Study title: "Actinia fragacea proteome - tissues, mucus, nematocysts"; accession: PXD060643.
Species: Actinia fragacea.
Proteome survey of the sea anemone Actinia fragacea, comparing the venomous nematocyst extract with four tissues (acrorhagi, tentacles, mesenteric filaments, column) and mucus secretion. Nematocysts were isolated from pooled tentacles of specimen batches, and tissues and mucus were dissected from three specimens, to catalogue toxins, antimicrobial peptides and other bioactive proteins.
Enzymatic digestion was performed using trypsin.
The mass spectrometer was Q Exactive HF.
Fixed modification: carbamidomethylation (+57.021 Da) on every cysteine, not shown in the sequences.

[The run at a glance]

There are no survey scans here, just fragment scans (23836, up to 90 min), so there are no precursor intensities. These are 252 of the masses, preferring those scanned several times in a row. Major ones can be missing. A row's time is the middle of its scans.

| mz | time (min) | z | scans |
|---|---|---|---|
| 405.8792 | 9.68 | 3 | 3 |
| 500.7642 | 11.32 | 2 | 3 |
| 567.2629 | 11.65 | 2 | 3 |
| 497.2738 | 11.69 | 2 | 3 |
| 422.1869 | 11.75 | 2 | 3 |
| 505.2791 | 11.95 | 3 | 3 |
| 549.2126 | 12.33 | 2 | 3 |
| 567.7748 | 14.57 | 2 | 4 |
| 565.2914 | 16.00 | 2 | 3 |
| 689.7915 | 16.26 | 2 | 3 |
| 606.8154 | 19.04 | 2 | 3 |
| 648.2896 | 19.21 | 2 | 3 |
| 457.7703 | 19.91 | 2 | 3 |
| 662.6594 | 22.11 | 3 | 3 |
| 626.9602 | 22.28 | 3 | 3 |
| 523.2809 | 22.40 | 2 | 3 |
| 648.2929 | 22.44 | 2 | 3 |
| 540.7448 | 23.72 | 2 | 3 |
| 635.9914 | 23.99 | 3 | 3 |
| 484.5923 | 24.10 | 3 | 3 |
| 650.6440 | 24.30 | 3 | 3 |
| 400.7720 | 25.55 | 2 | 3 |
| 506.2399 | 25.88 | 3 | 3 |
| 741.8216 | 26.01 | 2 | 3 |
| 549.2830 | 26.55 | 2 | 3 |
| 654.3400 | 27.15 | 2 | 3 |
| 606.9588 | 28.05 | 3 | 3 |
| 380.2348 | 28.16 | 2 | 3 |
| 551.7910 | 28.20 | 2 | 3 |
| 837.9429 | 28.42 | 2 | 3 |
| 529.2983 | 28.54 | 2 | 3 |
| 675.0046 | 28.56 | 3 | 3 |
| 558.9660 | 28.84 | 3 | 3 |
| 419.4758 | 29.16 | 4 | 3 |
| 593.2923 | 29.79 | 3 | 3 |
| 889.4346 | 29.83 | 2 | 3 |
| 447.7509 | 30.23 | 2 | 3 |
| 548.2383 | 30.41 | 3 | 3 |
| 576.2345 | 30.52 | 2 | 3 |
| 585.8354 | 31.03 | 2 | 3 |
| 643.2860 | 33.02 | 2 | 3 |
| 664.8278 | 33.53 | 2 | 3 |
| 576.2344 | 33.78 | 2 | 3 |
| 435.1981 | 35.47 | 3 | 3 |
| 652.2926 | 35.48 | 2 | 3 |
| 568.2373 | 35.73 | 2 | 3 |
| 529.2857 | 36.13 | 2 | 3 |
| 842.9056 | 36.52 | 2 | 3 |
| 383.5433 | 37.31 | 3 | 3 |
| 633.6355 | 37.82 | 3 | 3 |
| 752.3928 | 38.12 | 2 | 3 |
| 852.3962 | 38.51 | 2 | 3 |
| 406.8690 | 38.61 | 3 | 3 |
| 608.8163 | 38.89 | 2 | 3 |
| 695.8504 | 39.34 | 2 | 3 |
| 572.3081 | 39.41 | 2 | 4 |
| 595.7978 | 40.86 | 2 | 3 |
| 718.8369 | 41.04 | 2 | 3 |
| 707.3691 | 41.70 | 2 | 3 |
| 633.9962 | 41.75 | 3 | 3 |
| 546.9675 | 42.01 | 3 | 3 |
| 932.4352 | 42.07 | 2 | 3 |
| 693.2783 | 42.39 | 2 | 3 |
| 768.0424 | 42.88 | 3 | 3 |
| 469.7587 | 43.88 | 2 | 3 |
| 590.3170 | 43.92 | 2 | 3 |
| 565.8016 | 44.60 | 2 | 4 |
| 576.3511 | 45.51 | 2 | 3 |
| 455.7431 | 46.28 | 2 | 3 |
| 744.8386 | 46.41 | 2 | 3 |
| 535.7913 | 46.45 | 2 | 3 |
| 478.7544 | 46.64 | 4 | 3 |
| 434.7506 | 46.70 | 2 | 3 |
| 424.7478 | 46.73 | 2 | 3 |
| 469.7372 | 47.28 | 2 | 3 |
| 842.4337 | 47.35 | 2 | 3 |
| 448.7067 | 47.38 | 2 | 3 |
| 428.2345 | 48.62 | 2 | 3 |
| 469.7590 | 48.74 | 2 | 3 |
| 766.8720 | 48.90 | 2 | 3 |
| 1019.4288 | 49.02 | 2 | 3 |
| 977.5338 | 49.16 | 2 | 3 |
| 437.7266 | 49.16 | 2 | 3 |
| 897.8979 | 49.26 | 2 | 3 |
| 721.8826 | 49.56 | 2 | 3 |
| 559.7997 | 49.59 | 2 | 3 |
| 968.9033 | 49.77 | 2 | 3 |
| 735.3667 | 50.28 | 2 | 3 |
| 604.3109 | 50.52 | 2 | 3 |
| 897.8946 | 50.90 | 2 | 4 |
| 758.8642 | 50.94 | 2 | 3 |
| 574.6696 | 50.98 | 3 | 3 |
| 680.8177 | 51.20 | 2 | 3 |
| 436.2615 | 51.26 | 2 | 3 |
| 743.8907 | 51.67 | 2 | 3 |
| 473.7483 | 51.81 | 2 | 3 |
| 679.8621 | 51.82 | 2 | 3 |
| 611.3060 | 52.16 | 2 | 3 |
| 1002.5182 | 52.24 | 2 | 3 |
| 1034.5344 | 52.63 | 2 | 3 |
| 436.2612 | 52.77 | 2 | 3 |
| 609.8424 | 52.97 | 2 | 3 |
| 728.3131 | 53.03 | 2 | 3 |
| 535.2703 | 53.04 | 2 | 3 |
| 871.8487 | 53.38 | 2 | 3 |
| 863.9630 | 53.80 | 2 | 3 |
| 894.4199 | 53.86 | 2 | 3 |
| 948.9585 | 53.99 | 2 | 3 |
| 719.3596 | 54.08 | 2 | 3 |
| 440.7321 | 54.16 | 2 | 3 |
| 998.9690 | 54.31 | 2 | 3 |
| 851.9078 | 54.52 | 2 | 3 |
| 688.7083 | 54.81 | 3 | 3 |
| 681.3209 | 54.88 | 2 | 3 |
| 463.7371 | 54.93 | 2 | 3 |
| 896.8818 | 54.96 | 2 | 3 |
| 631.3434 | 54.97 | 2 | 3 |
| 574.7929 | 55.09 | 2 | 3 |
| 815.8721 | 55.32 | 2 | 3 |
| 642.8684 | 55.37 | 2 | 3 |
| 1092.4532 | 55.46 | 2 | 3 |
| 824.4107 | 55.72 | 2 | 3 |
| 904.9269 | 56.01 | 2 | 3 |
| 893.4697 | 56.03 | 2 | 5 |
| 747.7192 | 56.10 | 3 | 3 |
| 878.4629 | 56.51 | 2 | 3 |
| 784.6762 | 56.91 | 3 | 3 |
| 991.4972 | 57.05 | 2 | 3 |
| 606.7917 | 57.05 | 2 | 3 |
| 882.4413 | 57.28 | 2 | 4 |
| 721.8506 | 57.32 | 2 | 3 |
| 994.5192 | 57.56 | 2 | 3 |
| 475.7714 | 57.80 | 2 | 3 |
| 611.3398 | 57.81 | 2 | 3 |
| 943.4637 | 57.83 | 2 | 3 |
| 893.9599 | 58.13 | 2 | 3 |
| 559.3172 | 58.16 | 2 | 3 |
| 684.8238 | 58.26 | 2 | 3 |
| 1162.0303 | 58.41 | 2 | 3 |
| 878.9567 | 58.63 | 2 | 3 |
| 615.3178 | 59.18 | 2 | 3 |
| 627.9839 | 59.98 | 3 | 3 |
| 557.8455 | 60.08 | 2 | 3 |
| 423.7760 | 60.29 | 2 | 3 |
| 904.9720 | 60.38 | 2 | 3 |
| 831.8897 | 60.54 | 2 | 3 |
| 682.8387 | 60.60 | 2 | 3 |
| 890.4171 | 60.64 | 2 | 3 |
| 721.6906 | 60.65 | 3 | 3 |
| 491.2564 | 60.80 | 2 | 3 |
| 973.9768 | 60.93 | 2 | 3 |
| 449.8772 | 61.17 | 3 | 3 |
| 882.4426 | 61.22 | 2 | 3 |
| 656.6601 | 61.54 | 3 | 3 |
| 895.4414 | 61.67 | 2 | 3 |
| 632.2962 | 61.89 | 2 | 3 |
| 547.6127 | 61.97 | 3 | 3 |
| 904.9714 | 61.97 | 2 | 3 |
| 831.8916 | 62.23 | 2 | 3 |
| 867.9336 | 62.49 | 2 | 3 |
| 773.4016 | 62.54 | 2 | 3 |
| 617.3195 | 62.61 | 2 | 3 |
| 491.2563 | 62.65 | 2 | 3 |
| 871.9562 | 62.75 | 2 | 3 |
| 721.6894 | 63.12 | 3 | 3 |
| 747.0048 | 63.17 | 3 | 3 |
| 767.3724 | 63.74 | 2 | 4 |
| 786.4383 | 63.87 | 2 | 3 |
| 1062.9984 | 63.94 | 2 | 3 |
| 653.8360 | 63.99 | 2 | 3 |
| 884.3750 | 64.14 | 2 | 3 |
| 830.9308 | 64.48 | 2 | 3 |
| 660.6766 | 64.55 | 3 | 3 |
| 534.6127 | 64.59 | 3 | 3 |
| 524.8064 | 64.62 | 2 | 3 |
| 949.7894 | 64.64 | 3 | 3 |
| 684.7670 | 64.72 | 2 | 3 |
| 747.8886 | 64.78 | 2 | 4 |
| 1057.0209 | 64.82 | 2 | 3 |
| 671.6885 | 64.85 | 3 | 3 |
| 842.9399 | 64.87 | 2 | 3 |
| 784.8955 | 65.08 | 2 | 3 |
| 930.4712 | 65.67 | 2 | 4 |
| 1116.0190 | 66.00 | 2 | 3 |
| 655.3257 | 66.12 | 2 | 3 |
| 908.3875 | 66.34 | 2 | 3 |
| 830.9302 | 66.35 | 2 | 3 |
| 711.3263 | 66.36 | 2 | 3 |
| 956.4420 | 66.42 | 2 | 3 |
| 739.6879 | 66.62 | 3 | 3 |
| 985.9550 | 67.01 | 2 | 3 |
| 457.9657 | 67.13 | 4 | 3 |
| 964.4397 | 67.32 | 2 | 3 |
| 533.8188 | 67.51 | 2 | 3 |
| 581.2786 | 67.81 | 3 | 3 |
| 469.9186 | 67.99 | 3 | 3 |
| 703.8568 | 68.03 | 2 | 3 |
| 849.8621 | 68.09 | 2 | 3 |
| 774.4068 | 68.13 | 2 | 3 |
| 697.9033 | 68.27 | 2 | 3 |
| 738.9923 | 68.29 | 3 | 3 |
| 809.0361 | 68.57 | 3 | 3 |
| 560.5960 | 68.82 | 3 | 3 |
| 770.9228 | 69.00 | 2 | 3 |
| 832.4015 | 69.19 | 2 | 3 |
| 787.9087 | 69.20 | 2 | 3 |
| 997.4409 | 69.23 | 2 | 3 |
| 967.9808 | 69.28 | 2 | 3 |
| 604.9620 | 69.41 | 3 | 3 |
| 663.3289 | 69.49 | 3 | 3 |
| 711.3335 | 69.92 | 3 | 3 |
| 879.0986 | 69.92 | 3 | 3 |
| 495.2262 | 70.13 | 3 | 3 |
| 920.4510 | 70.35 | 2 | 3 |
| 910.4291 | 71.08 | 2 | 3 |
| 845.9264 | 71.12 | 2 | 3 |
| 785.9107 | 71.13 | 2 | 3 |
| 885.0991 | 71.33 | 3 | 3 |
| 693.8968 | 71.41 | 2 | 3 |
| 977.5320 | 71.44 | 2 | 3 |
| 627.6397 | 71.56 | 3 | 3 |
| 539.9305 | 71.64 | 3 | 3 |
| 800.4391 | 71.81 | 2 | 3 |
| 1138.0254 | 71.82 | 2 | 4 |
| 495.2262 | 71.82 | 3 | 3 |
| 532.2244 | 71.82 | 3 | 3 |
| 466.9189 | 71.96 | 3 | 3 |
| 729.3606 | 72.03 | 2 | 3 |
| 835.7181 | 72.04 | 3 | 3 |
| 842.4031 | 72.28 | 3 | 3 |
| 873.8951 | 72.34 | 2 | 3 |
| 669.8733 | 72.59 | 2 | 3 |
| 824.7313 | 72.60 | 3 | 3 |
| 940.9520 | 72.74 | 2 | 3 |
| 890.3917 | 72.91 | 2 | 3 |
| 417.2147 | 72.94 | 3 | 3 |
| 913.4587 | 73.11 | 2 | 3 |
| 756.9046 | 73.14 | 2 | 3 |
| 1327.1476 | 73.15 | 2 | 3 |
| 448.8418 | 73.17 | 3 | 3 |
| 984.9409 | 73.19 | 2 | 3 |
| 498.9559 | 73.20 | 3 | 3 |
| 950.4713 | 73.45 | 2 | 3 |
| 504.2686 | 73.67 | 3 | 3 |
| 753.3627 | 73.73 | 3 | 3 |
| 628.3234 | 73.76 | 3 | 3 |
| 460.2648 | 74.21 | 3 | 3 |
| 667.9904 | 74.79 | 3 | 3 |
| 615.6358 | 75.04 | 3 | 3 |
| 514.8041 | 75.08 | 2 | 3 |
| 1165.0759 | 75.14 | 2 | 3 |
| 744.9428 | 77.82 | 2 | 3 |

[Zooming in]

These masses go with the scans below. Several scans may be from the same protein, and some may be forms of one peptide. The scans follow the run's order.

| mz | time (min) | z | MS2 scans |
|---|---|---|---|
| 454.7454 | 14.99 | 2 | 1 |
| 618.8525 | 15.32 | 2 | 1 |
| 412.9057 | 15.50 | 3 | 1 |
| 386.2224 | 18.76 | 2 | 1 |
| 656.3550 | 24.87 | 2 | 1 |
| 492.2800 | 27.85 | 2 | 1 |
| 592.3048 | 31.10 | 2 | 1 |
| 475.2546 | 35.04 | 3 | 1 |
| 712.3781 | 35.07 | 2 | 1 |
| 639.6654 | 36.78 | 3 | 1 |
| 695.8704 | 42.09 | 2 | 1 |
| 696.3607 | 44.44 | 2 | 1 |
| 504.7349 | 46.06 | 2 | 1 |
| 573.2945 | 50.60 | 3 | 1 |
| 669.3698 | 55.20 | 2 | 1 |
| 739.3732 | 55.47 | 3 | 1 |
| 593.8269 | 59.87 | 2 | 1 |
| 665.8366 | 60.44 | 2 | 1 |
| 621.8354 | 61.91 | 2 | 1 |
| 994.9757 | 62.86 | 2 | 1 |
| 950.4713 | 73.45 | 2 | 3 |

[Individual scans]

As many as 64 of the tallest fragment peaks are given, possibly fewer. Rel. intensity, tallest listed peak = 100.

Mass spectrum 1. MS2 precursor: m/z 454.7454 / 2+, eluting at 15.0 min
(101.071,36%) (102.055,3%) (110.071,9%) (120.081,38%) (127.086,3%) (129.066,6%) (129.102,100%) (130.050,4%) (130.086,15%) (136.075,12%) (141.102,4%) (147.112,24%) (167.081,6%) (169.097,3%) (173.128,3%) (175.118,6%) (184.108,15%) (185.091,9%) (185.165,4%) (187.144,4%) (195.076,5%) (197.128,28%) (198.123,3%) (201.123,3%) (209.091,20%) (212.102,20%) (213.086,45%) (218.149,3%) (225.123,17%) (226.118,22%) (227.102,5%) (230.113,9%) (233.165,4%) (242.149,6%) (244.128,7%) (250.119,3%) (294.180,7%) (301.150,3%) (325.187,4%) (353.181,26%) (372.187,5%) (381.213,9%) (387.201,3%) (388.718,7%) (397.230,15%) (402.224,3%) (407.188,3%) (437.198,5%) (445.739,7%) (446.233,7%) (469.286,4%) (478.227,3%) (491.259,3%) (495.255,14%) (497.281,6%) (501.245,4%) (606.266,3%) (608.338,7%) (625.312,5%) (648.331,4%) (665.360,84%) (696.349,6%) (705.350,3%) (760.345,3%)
Fragment matches:
129.102 → y1-H2O
665.360 → y6
120.081 → F immonium
147.112 → y1
226.118 → b2-H2O
397.230 → y7++
130.086 → y1-NH3
495.255 → y4
381.213 → y3
388.718 → y7-NH3++
244.128 → b2
445.739 → precursor-H2O++
608.338 → y5
294.180 → y2
446.233 → precursor-NH3++
227.102 → b2-NH3
372.187 → int GINS
648.331 → y6-NH3
478.227 → y4-NH3
301.150 → b3
Shortlist:
* DKGINSFK, 99%

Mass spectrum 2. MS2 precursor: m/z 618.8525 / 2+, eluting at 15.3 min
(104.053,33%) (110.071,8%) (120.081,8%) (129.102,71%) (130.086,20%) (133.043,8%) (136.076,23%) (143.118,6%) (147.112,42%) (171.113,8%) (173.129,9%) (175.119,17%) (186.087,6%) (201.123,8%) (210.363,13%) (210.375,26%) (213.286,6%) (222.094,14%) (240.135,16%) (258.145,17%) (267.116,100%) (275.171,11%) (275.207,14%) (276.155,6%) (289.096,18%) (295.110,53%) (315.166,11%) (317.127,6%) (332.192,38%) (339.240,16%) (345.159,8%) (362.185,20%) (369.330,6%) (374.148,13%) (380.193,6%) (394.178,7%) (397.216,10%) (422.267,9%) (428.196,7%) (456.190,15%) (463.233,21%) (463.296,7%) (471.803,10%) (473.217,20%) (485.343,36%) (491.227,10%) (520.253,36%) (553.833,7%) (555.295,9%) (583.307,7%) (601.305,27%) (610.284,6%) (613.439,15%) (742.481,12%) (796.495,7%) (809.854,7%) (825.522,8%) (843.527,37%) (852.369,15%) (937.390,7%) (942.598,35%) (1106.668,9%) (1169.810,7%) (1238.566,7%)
Fragment matches:
267.116 → a2
129.102 → y1-H2O
295.110 → b2
147.112 → y1
843.527 → y7
485.343 → y4
942.598 → y8
104.053 → M immonium
136.076 → Y immonium
130.086 → y1-NH3
258.145 → int EK
339.240 → int KPL
240.135 → int EK-H2O
613.439 → y5
275.207 → y2
742.481 → y6
471.803 → y8++
173.129 → int VT-CO
422.267 → y7++
201.123 → int VT
825.522 → y7-H2O
394.178 → b3
Shortlist:
* MYVTEKPLKK, 99%

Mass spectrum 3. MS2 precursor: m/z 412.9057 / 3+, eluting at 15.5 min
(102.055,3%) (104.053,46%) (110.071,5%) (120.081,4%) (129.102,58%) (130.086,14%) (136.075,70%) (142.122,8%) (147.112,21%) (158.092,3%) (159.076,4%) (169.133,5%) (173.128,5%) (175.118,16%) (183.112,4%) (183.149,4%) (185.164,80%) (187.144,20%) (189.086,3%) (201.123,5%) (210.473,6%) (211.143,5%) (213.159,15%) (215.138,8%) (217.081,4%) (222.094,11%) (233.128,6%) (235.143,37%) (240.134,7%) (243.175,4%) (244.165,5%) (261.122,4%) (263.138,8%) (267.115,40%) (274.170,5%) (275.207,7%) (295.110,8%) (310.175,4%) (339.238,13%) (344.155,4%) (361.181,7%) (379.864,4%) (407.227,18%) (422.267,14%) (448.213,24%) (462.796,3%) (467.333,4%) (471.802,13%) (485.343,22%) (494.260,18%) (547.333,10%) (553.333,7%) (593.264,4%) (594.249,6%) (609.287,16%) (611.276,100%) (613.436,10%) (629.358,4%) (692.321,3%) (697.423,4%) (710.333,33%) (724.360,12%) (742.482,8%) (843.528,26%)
The same neutral mass as scan 2, at another charge and at about the same time. The peaks in common include that scan's y1, y2, y4, y5, y6, y7, y7++ and y8++.
Fragment matches:
136.075 → Y immonium
129.102 → y1-H2O
104.053 → M immonium
267.115 → a2
843.528 → y7
485.343 → y4
147.112 → y1
407.227 → precursor-NH3+++
130.086 → y1-NH3
422.267 → y7++
339.238 → int KPL
471.802 → y8++
613.436 → y5
742.482 → y6
295.110 → b2
275.207 → y2
553.333 → y9++
467.333 → y4-H2O
243.175 → y4++
462.796 → y8-H2O++
102.055 → E immonium
Shortlist:
* MYVTEKPLKK, 99%

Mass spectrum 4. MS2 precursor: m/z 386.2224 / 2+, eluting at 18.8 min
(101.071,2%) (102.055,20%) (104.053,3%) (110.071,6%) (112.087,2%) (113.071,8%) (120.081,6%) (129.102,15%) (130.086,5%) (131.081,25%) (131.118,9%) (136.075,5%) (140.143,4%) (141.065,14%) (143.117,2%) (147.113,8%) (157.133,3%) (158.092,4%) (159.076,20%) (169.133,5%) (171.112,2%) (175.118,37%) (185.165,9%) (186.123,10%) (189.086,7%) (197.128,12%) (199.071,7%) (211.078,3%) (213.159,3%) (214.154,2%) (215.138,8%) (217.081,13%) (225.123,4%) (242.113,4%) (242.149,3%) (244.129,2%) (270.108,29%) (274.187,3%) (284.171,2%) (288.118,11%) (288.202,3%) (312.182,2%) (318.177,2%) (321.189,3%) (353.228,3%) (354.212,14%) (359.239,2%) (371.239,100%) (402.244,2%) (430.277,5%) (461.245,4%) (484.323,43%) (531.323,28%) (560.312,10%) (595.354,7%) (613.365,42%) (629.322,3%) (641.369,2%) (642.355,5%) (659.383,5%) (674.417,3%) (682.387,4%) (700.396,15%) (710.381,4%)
Fragment matches: nothing assigned
Shortlist: no peptide assigned

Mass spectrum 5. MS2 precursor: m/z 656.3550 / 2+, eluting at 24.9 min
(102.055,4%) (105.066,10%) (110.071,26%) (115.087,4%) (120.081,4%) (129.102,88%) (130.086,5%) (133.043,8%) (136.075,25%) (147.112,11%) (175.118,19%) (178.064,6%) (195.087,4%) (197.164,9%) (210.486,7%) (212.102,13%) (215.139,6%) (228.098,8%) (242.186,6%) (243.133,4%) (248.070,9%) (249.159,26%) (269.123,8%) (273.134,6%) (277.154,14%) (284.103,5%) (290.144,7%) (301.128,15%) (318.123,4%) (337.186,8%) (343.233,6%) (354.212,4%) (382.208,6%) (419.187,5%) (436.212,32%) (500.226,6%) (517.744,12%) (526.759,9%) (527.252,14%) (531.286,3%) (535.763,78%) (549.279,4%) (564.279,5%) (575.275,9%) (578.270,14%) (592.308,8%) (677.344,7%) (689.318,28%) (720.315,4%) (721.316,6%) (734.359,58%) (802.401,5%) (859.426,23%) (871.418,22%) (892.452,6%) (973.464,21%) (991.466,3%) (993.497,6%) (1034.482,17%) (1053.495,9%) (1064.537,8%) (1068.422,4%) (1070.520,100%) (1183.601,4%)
Fragment matches:
1070.520 → y10
535.763 → y10++
689.318 → y6
859.426 → y8
973.464 → y9
175.118 → y1
527.252 → y10-NH3++
575.275 → y5
1053.495 → y10-NH3
526.759 → y10-H2O++
592.308 → y11++
269.123 → int PNG
290.144 → y2
242.186 → b2
382.208 → int IPNG
802.401 → y7
419.187 → y3
1183.601 → y11
102.055 → E immonium
Shortlist:
* KIPNGINGVEDR, 99%

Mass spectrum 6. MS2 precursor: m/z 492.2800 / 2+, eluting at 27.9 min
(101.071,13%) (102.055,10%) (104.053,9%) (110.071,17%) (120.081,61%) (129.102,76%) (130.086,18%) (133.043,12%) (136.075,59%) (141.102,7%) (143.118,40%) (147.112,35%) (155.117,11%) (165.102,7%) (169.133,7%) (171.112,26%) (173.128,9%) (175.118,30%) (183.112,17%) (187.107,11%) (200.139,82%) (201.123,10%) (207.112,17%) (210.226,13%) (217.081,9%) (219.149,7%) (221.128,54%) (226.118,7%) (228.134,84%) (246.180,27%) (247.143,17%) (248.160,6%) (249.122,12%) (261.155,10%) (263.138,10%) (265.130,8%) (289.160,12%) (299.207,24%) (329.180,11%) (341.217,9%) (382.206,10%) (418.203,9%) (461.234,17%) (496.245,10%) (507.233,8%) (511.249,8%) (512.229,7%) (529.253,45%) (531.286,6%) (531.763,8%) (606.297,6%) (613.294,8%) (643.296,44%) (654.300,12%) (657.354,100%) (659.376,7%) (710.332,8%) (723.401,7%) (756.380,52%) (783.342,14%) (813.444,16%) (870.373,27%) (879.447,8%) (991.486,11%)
Fragment matches:
657.354 → y6
228.134 → b3
200.139 → a3
129.102 → y1-H2O
143.118 → a2
147.112 → y1
171.112 → b2
130.086 → y1-NH3
461.234 → y4
813.444 → y8
101.071 → Q immonium
329.180 → y6++
382.206 → int PVGQ
102.055 → E immonium
511.249 → int PVGQE
Shortlist:
* GIGVPVGQEK, 99%

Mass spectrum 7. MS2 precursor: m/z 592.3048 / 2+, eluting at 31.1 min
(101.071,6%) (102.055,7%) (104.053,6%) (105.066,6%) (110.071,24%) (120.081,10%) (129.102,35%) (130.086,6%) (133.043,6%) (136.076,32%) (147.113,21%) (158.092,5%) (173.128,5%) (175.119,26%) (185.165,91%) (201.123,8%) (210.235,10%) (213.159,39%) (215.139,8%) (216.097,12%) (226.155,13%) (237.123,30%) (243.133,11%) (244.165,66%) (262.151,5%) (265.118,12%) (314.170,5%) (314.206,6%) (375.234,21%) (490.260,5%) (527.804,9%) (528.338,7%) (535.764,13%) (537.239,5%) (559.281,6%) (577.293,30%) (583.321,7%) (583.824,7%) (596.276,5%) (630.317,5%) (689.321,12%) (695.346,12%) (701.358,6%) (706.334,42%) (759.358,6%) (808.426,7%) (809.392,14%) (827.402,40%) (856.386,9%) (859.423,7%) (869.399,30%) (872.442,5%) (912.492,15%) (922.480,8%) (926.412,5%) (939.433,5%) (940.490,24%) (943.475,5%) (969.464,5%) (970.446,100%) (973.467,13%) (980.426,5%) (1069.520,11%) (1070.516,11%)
Against scan 5, this peptide measures about 128.10 Da lighter. Shared peaks include scan 5's y1, y6, y8, y9, y10 and y10++.
Fragment matches:
175.119 → y1
535.764 → y10++
973.467 → y9
689.321 → y6
1070.516 → y10
102.055 → E immonium
859.423 → y8
158.092 → y1-NH3
Shortlist:
* IPNGINGVEDR, 90%

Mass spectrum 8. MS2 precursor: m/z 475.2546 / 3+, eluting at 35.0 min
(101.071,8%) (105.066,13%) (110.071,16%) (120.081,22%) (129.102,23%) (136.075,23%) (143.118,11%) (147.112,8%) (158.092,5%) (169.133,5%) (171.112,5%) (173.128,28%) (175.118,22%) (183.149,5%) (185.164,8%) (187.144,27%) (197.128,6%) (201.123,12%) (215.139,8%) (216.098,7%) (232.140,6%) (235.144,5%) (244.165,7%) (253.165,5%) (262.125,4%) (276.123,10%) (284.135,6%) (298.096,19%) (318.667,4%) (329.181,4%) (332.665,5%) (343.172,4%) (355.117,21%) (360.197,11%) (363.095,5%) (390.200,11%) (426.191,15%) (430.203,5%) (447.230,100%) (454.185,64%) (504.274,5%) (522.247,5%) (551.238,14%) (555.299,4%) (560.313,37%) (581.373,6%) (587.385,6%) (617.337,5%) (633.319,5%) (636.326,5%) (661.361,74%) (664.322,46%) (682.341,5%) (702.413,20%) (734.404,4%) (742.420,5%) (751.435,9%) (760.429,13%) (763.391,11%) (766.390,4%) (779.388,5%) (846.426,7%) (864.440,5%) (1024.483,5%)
Fragment matches:
447.230 → y4
661.361 → y6
454.185 → b4
664.322 → b6
560.313 → y5
173.128 → int VT-CO
187.144 → int TI-CO
175.118 → y1
355.117 → b3
298.096 → b2
110.071 → H immonium
426.191 → a4
551.238 → b5
760.429 → y7
201.123 → int VT
763.391 → b7
360.197 → y3
276.123 → b5++
101.071 → Q immonium
215.139 → int TI
846.426 → b8-H2O
216.098 → int SQ
232.140 → y2
197.128 → int VP
430.203 → y4-NH3
158.092 → y1-NH3
742.420 → y7-H2O
636.326 → a6
169.133 → int VP-CO
332.665 → b6++
864.440 → b8
329.181 → int ISQ
343.172 → y3-NH3
Shortlist:
* CHGVPLVTISQGR, 99%

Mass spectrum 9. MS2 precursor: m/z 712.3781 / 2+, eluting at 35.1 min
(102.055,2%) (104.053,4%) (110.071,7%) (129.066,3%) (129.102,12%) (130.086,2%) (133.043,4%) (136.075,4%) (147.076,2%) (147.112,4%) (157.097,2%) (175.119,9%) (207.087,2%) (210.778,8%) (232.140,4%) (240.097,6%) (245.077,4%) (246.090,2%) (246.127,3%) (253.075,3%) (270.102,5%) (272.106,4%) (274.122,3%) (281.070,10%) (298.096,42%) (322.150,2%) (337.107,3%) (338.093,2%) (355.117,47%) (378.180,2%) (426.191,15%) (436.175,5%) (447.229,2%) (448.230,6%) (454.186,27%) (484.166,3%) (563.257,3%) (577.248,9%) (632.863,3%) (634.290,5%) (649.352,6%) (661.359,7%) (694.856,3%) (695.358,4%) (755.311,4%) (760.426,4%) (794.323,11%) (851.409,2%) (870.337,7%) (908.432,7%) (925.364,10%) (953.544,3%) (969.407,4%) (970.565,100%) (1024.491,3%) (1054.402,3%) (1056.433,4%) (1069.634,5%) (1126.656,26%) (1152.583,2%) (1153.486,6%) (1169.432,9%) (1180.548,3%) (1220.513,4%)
Same neutral mass as scan 8, at another charge and at about the same time. Recurring here: scan 8's b2, b3, b4, y1, y2, y4, y6 and y7.
Fragment matches:
970.565 → y9
355.117 → b3
298.096 → b2
454.186 → b4
1126.656 → y11
426.191 → a4
129.102 → int GV-CO
175.119 → y1
110.071 → H immonium
661.359 → y6
270.102 → a2
436.175 → b4-H2O
1069.634 → y10
133.043 → a1
760.426 → y7
232.140 → y2
337.107 → b3-H2O
953.544 → y9-NH3
447.229 → y4
157.097 → int GV
Shortlist:
* CHGVPLVTISQGR, 99%

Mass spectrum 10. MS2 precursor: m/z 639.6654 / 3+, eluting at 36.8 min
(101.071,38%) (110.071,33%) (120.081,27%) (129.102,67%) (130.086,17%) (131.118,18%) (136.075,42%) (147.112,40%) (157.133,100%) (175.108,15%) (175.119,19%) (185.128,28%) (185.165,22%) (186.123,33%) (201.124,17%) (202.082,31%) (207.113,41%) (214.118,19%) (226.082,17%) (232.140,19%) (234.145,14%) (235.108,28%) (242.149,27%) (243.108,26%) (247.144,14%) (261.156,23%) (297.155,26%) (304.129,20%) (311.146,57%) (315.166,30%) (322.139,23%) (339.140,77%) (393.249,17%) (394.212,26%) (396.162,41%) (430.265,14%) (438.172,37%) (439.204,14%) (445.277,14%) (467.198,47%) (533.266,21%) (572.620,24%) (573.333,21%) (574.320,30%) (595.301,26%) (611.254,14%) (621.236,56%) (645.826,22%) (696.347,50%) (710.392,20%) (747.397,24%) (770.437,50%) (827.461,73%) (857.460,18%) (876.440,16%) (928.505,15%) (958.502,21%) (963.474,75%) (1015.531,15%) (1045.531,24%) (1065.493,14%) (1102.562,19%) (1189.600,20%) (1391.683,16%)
Fragment matches:
157.133 → a2
129.102 → y1-H2O
696.347 → y13++
147.112 → y1
101.071 → Q immonium
110.071 → H immonium
315.166 → int NVT
185.128 → b2
120.081 → F immonium
297.155 → int NVT-H2O
595.301 → y11++
261.156 → y2
645.826 → y12++
573.333 → y5
1189.600 → y11
710.392 → y6
1102.562 → y10
857.460 → y7
130.086 → y1-NH3
1391.683 → y13
1015.531 → y9
928.505 → y8
445.277 → y4
Shortlist:
* AIQNVTTSSSAFHQALNK, 99%

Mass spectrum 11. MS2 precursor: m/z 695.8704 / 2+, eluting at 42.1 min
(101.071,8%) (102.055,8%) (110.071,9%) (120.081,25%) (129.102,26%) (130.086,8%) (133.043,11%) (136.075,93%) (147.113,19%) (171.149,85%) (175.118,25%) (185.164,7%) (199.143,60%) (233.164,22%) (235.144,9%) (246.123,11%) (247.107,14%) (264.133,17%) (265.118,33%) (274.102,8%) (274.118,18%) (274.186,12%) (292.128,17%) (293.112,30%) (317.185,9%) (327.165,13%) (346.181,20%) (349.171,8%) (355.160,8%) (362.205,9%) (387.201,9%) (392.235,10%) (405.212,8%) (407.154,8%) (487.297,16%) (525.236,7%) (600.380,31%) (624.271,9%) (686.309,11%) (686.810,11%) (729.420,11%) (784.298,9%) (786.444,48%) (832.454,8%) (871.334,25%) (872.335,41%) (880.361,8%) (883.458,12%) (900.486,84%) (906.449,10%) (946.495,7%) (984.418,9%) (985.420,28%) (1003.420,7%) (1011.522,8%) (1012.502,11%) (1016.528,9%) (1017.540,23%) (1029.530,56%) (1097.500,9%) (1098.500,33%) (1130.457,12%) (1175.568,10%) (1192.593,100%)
Fragment matches:
1192.593 → y10
136.075 → Y immonium
171.149 → a2
900.486 → y8
199.143 → b2
1029.530 → y9
786.444 → y7
265.118 → int YE-CO
600.380 → y5
293.112 → int YE
175.118 → y1
487.297 → y4
883.458 → y8-NH3
274.186 → y2
729.420 → y6
1012.502 → y9-NH3
1175.568 → y10-NH3
362.205 → b3
102.055 → E immonium
1011.522 → y9-H2O
407.154 → int YEN
Shortlist:
* VVYENGELNVVR, 99%
Probable co-eluting peptide: QYLLSCYDNGR [z=2] - b2 292.128, y3 346.181, b3 405.212, y5 624.271, y6 784.298, y7 871.334, y8 984.418, y9 1097.500

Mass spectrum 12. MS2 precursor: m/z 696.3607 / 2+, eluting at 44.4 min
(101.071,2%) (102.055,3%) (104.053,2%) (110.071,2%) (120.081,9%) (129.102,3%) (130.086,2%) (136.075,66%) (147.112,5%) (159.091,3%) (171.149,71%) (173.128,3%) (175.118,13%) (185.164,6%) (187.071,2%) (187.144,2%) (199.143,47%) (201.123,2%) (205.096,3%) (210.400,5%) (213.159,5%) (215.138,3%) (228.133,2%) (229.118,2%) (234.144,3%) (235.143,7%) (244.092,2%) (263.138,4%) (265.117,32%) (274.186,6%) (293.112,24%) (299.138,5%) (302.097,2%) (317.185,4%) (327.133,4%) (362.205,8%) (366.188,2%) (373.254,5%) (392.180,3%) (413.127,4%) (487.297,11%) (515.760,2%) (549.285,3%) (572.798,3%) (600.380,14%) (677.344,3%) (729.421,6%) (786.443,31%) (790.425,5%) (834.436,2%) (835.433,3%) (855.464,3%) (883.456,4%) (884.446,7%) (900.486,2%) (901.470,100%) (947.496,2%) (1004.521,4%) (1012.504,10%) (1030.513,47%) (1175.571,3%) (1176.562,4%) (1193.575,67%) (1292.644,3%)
Against scan 11, this peptide measures about 0.98 Da heavier. Recurring here: that scan's b2, b3, y1, y2, y4, y5, y6 and y7. Moved by the same mass: that scan's y8 to 901.470, y9 to 1030.513, y10 to 1193.575.
Fragment matches:
901.470 → y8
171.149 → a2
1193.575 → y10
136.075 → Y immonium
199.143 → b2
1030.513 → y9
265.117 → int YE-CO
786.443 → y7
293.112 → int YE
600.380 → y5
175.118 → y1
487.297 → y4
1012.504 → y9-H2O
362.205 → b3
235.143 → int VY-CO
884.446 → y8-NH3
729.421 → y6
274.186 → y2
373.254 → y3
263.138 → int VY
883.456 → y8-H2O
102.055 → E immonium
392.180 → int VYE
1292.644 → y11
1175.571 → y10-H2O
515.760 → y9++
228.133 → int LN
187.071 → int GE
302.097 → int EN[Deamidated]G
Shortlist:
* VVYEN[Deamidated]GELNVVR, 99%

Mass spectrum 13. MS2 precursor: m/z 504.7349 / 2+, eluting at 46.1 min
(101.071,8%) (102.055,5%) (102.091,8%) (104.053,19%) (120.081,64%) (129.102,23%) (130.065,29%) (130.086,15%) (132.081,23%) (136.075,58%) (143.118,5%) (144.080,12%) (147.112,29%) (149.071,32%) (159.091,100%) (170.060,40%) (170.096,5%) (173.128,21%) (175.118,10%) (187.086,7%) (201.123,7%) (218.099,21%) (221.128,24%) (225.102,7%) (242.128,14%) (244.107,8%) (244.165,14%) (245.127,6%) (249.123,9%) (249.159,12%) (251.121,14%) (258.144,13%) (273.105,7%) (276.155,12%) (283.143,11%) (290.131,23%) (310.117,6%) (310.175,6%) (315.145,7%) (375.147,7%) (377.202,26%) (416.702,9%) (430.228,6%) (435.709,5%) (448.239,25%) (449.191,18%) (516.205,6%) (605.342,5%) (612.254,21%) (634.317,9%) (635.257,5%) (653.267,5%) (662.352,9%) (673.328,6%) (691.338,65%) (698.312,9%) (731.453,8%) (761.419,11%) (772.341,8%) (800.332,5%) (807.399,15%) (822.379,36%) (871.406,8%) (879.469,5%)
Fragment matches:
159.091 → W immonium
691.338 → y6
822.379 → y7
147.112 → y1
377.202 → y3
448.239 → y4
129.102 → y1-H2O
290.131 → a2
104.053 → M immonium
130.086 → y1-NH3
258.144 → y2-H2O
276.155 → y2
634.317 → y5
375.147 → b3
315.145 → int GWA
430.228 → y4-H2O
673.328 → y6-H2O
102.055 → E immonium
Shortlist:
* WMGWATEK, 99%

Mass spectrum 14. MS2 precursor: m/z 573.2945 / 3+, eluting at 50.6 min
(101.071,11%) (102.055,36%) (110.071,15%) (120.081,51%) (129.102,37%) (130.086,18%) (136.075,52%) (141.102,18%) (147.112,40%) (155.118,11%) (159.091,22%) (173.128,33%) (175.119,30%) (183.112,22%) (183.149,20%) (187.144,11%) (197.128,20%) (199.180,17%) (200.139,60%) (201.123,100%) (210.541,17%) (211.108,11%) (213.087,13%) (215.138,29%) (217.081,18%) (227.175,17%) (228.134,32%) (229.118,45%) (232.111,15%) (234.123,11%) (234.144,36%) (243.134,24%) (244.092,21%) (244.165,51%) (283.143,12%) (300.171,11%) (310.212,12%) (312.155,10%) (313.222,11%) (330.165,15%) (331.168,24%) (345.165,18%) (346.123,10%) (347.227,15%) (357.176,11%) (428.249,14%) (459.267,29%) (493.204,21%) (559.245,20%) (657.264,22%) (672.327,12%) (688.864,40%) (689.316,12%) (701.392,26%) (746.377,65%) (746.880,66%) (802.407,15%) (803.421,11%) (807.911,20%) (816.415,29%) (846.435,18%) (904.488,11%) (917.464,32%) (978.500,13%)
Fragment matches:
244.165 → y2
229.118 → b4-H2O++
147.112 → y1
129.102 → y1-H2O
102.055 → E immonium
130.086 → y1-NH3
345.165 → b6++
802.407 → y7
110.071 → H immonium
689.316 → y6
Shortlist:
* VHTHDVRALAMNEPK, 55%
* TVQVPM[Oxidation]MYKSDKFK, 5%
Different peptides fit this precursor.
Probable co-eluting peptide: DLTDEIVNAR [z=2] - y1 175.119, b3 330.165, y4 459.267, y6 701.392, y7 816.415, y8 917.464

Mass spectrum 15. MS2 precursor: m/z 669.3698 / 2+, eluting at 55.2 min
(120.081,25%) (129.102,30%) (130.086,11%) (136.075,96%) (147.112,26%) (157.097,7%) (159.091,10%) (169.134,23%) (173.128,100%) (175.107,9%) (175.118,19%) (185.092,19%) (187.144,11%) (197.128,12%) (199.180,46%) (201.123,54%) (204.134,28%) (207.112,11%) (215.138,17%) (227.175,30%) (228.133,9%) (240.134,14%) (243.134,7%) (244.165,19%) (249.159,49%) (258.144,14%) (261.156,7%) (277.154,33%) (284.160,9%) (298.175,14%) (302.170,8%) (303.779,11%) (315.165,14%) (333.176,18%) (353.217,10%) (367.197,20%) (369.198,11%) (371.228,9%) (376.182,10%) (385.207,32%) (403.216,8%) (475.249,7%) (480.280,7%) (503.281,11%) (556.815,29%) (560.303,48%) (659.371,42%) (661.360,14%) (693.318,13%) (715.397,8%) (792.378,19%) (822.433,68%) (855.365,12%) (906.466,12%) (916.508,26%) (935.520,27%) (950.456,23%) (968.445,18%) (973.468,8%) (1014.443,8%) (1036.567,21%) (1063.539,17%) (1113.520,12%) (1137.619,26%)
Fragment matches:
173.128 → a2
136.075 → Y immonium
822.433 → y8
201.123 → b2
560.303 → y6
659.371 → y7
385.207 → b4-H2O
129.102 → y1-H2O
204.134 → y2
935.520 → y9
1137.619 → y11
147.112 → y1
1036.567 → y10
333.176 → y3
215.138 → int IT
315.165 → y3-H2O
661.360 → b6-H2O
197.128 → int IT-H2O
130.086 → y1-NH3
503.281 → y5
187.144 → int IT-CO
284.160 → b3-H2O
228.133 → int GGL
302.170 → b3
403.216 → b4
243.134 → int LE
157.097 → int VG
Shortlist:
* SITTLYVGGLEGK, 99%
Probable co-eluting peptide: LYLGTVMSVDNK [z=2] - y2 261.156, b2 277.154, y3 376.182, y4 475.249, y6 693.318, y9 950.456, y10 1063.539

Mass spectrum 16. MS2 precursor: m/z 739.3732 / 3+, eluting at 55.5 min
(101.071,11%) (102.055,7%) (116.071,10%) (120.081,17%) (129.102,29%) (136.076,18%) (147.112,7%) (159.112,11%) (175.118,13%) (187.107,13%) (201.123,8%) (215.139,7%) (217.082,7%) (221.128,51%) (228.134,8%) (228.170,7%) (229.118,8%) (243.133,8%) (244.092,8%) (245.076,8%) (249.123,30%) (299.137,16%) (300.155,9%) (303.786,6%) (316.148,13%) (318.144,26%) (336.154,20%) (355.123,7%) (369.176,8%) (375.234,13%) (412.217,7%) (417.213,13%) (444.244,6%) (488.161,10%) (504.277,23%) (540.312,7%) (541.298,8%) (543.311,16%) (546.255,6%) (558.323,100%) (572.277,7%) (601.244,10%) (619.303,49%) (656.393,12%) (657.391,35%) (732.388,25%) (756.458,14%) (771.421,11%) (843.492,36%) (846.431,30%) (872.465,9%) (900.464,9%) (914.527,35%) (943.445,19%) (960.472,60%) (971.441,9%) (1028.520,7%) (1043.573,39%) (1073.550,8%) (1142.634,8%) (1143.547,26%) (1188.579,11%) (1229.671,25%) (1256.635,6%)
Fragment matches:
960.472 → y8
619.303 → y5
846.431 → y7
1143.547 → b10
732.388 → y6
504.277 → y4
943.445 → y8-NH3
543.311 → b5
375.234 → y3
316.148 → int SEV
175.118 → y1
656.393 → b6
771.421 → b7
1188.579 → y10
101.071 → Q immonium
488.161 → int DEQD
872.465 → a8
900.464 → b8
1073.550 → y9
228.170 → b2
1028.520 → b9
102.055 → E immonium
572.277 → b10++
444.244 → b4
1256.635 → b11
Shortlist:
* VKSEVLDEQDINNLDESLR, 99%

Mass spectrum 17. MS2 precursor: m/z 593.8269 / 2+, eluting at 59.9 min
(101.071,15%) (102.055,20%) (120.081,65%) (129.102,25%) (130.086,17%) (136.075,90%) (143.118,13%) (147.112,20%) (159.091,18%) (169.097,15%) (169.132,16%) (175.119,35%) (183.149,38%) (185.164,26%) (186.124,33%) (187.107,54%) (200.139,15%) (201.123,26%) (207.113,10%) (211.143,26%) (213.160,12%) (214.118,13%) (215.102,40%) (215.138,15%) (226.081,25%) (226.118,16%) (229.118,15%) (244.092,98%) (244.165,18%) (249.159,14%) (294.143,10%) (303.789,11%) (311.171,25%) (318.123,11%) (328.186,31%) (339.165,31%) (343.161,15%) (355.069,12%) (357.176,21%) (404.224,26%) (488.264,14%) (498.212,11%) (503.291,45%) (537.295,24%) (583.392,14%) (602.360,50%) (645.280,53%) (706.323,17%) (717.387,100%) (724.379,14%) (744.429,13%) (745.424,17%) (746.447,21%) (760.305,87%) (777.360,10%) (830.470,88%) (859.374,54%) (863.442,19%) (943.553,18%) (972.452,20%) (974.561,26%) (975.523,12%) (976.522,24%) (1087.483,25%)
Fragment matches:
717.387 → y7
244.092 → b2
830.470 → y8
602.360 → y6
503.291 → y5
175.119 → y1
339.165 → b3-H2O
404.224 → y4
226.081 → b2-H2O
357.176 → b3
102.055 → a1
943.553 → y9
Shortlist:
* ENILDVVATGR, 99%
Probable co-eluting peptide: VDIVDFYCR [z=2] - b2 215.102, b3 328.186, y3 498.212, y4 645.280, y5 760.305, y6 859.374, y7 972.452, y8 1087.483

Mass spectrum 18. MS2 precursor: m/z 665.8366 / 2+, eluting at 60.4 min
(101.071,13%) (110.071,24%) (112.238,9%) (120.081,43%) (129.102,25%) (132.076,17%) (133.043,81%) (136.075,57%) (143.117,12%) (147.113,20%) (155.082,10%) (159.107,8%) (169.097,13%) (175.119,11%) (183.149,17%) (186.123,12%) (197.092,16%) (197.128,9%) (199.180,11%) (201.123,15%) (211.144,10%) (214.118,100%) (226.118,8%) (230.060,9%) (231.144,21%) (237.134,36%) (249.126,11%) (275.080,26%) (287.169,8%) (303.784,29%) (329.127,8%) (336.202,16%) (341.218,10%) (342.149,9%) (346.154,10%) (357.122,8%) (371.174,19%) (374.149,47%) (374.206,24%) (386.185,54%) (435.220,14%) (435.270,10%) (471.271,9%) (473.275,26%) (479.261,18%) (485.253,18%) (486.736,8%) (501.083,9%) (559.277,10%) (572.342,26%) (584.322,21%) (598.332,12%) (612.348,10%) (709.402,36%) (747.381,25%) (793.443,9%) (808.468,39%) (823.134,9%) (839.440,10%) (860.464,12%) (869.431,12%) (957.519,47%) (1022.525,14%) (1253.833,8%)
Fragment matches:
214.118 → b2
133.043 → C(cam) immonium
136.075 → Y immonium
386.185 → y3
957.519 → y8
374.149 → b3
709.402 → int PLYVVH
473.275 → int PLYV
572.342 → int PLYVV
747.381 → y6
110.071 → H immonium
374.206 → int PLY
584.322 → y5
371.174 → int CPL
479.261 → y8++
485.253 → y4
197.092 → b2-NH3
336.202 → int VVH
860.464 → y7
186.123 → a2
249.126 → y2
435.270 → int VVHV
559.277 → y9++
346.154 → a3
357.122 → b3-NH3
Shortlist:
* VNCPLYVVHVM, 99%

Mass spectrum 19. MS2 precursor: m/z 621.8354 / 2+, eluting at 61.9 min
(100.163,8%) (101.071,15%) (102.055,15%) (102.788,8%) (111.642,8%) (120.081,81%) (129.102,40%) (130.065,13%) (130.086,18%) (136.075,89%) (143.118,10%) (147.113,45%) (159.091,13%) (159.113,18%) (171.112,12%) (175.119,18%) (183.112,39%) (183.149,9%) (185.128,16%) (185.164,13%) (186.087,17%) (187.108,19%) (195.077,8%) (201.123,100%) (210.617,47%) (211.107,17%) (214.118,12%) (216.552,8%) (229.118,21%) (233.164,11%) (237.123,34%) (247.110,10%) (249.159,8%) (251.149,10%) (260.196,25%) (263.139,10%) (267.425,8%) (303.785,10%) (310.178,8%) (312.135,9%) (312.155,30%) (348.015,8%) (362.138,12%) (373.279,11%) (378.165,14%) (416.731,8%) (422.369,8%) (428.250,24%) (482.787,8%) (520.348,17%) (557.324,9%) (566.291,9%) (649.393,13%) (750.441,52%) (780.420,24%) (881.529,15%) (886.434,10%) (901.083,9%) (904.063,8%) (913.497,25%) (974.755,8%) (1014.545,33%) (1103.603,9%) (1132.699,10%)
Fragment matches:
201.123 → a2
136.075 → Y immonium
120.081 → F immonium
750.441 → y6
147.113 → y1
129.102 → y1-H2O
1014.545 → y8
312.155 → b3-H2O
913.497 → y7
260.196 → y2
229.118 → b2
130.086 → y1-NH3
211.107 → b2-H2O
520.348 → y4
102.055 → a1
378.165 → int TEF
649.393 → y5
373.279 → y3
Shortlist:
* EVTYTEFILK, 99%

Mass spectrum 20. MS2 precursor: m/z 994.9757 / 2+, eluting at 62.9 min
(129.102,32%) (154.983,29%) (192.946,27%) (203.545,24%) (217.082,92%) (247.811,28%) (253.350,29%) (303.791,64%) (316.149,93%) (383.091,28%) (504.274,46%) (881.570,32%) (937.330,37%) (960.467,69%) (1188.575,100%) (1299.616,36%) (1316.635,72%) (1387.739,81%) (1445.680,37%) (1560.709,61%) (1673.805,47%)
Compared with scan 16, the neutral mass is about 227.16 Da lighter. Recurring here: scan 16's y4, y8 and y10. Shifted by that mass: scan 16's b4 to 217.082 (b2 here), b5 to 316.149 (b3 here).
Fragment matches:
1188.575 → y10
316.149 → b3
217.082 → b2
1316.635 → y11
960.467 → y8
1560.709 → y13
1673.805 → y14
504.274 → y4
1445.680 → y12
1299.616 → y11-NH3
Shortlist:
* SEVLDEQDINNLDESLR, 99%

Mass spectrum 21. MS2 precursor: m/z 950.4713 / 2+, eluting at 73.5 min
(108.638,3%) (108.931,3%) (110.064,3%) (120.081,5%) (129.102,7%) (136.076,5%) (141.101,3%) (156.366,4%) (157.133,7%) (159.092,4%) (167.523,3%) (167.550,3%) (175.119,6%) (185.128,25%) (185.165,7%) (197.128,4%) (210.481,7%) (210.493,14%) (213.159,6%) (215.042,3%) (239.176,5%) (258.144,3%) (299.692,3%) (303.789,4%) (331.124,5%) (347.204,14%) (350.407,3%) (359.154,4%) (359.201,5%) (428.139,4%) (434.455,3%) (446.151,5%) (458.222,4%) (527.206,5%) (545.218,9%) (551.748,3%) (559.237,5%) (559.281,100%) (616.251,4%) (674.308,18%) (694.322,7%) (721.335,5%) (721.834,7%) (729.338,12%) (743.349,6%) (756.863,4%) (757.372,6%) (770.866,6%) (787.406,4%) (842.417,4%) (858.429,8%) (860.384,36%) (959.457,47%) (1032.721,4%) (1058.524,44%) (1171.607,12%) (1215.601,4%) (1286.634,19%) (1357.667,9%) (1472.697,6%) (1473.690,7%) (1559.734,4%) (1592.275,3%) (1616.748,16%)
Fragment matches:
559.281 → y5
959.457 → y8
1058.524 → y9
860.384 → y7
185.128 → b2
1286.634 → y11
674.308 → y6
1616.748 → y15
347.204 → y3
729.338 → b8
1171.607 → y10
1357.667 → y12
157.133 → a2
1473.690 → y13 13C
185.165 → int IV-CO
213.159 → int IV
175.119 → y1
1472.697 → y13
331.124 → int GSDA
359.154 → int VGSD
1559.734 → y14
842.417 → b9
159.092 → W immonium
Shortlist:
* IAVGSDADIVVWDPDATR, 90%

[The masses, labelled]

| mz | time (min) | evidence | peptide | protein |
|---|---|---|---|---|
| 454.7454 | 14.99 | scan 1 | DKGINSFK | dihydropyrimidinase (A0A6P8JAU8) |
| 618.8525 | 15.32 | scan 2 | MYVTEKPLKK | Gelsolin-like protein 1 (A0A6P8IEX9) |
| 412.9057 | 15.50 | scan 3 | MYVTEKPLKK | Gelsolin-like protein 1 (A0A6P8IEX9) |
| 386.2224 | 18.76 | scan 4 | not assigned | - |
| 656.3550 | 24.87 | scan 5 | KIPNGINGVEDR | dihydropyrimidinase (A0A6P8JAU8) |
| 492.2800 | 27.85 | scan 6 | GIGVPVGQEK | Arrestin domain-containing protein 3-like (A0A6P8HWX6) |
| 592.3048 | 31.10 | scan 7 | IPNGINGVEDR | dihydropyrimidinase (A0A6P8JAU8) |
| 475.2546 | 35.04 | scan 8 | CHGVPLVTISQGR | dihydropyrimidinase (A0A6P8JAU8) |
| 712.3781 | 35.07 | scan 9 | CHGVPLVTISQGR | dihydropyrimidinase (A0A6P8JAU8) |
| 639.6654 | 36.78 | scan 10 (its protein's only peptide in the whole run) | AIQNVTTSSSAFHQALNK | Brain-specific angiogenesis inhibitor 1-associated protein 2-like protein 2 (A0A6P8HML9) (rests on one peptide) |
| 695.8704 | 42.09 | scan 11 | VVYENGELNVVR | dihydropyrimidinase (A0A6P8JAU8) |
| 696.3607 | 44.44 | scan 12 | VVYEN[Deamidated]GELNVVR | dihydropyrimidinase (A0A6P8JAU8) |
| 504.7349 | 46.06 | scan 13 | WMGWATEK | dihydropyrimidinase (A0A6P8JAU8) |
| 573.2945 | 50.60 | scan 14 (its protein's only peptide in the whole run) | VHTHDVRALAMNEPK (uncertain) | U3 small nucleolar RNA-associated protein 4 homolog (A0A6P8I1P2), if the peptide is right (rests on one peptide) |
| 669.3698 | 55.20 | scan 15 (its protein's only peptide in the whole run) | SITTLYVGGLEGK | Pre-mRNA-splicing factor RBM22 (A0A6P8I6M4) (rests on one peptide) |
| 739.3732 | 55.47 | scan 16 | VKSEVLDEQDINNLDESLR | Gelsolin-like protein 1 (A0A6P8IEX9) |
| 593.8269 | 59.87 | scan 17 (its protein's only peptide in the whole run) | ENILDVVATGR | Protein phosphatase 1 regulatory subunit 16A-like (A0A6P8IXK3) (rests on one peptide) |
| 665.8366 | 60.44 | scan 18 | VNCPLYVVHVM | dihydropyrimidinase (A0A6P8JAU8) |
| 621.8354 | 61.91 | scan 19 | EVTYTEFILK | Arrestin domain-containing protein 3-like (A0A6P8HWX6) |
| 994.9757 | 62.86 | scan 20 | SEVLDEQDINNLDESLR | Gelsolin-like protein 1 (A0A6P8IEX9) |
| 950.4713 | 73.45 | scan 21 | IAVGSDADIVVWDPDATR | dihydropyrimidinase (A0A6P8JAU8) |

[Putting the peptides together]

- Scans 1, 5, 7, 8, 9, 11, 12, 13, 18 and 21: 8 peptides of dihydropyrimidinase (LOC116307765, A0A6P8JAU8, Actinia tenebrosa). These scans cover residues 117-124, 152-159, 240-250, 344-355, 395-412 and 433-457 of its 568 residues.
- Scans 2, 3, 16 and 20: 3 peptides of Gelsolin-like protein 1 (LOC116300251, A0A6P8IEX9, Actinia tenebrosa). These scans cover residues 179-188 and 236-254 of its 369 residues.
- Scans 6 and 19: 2 peptides of Arrestin domain-containing protein 3-like (LOC116293829, A0A6P8HWX6, Actinia tenebrosa). These scans cover residues 205-214 and 240-249 of its 361 residues.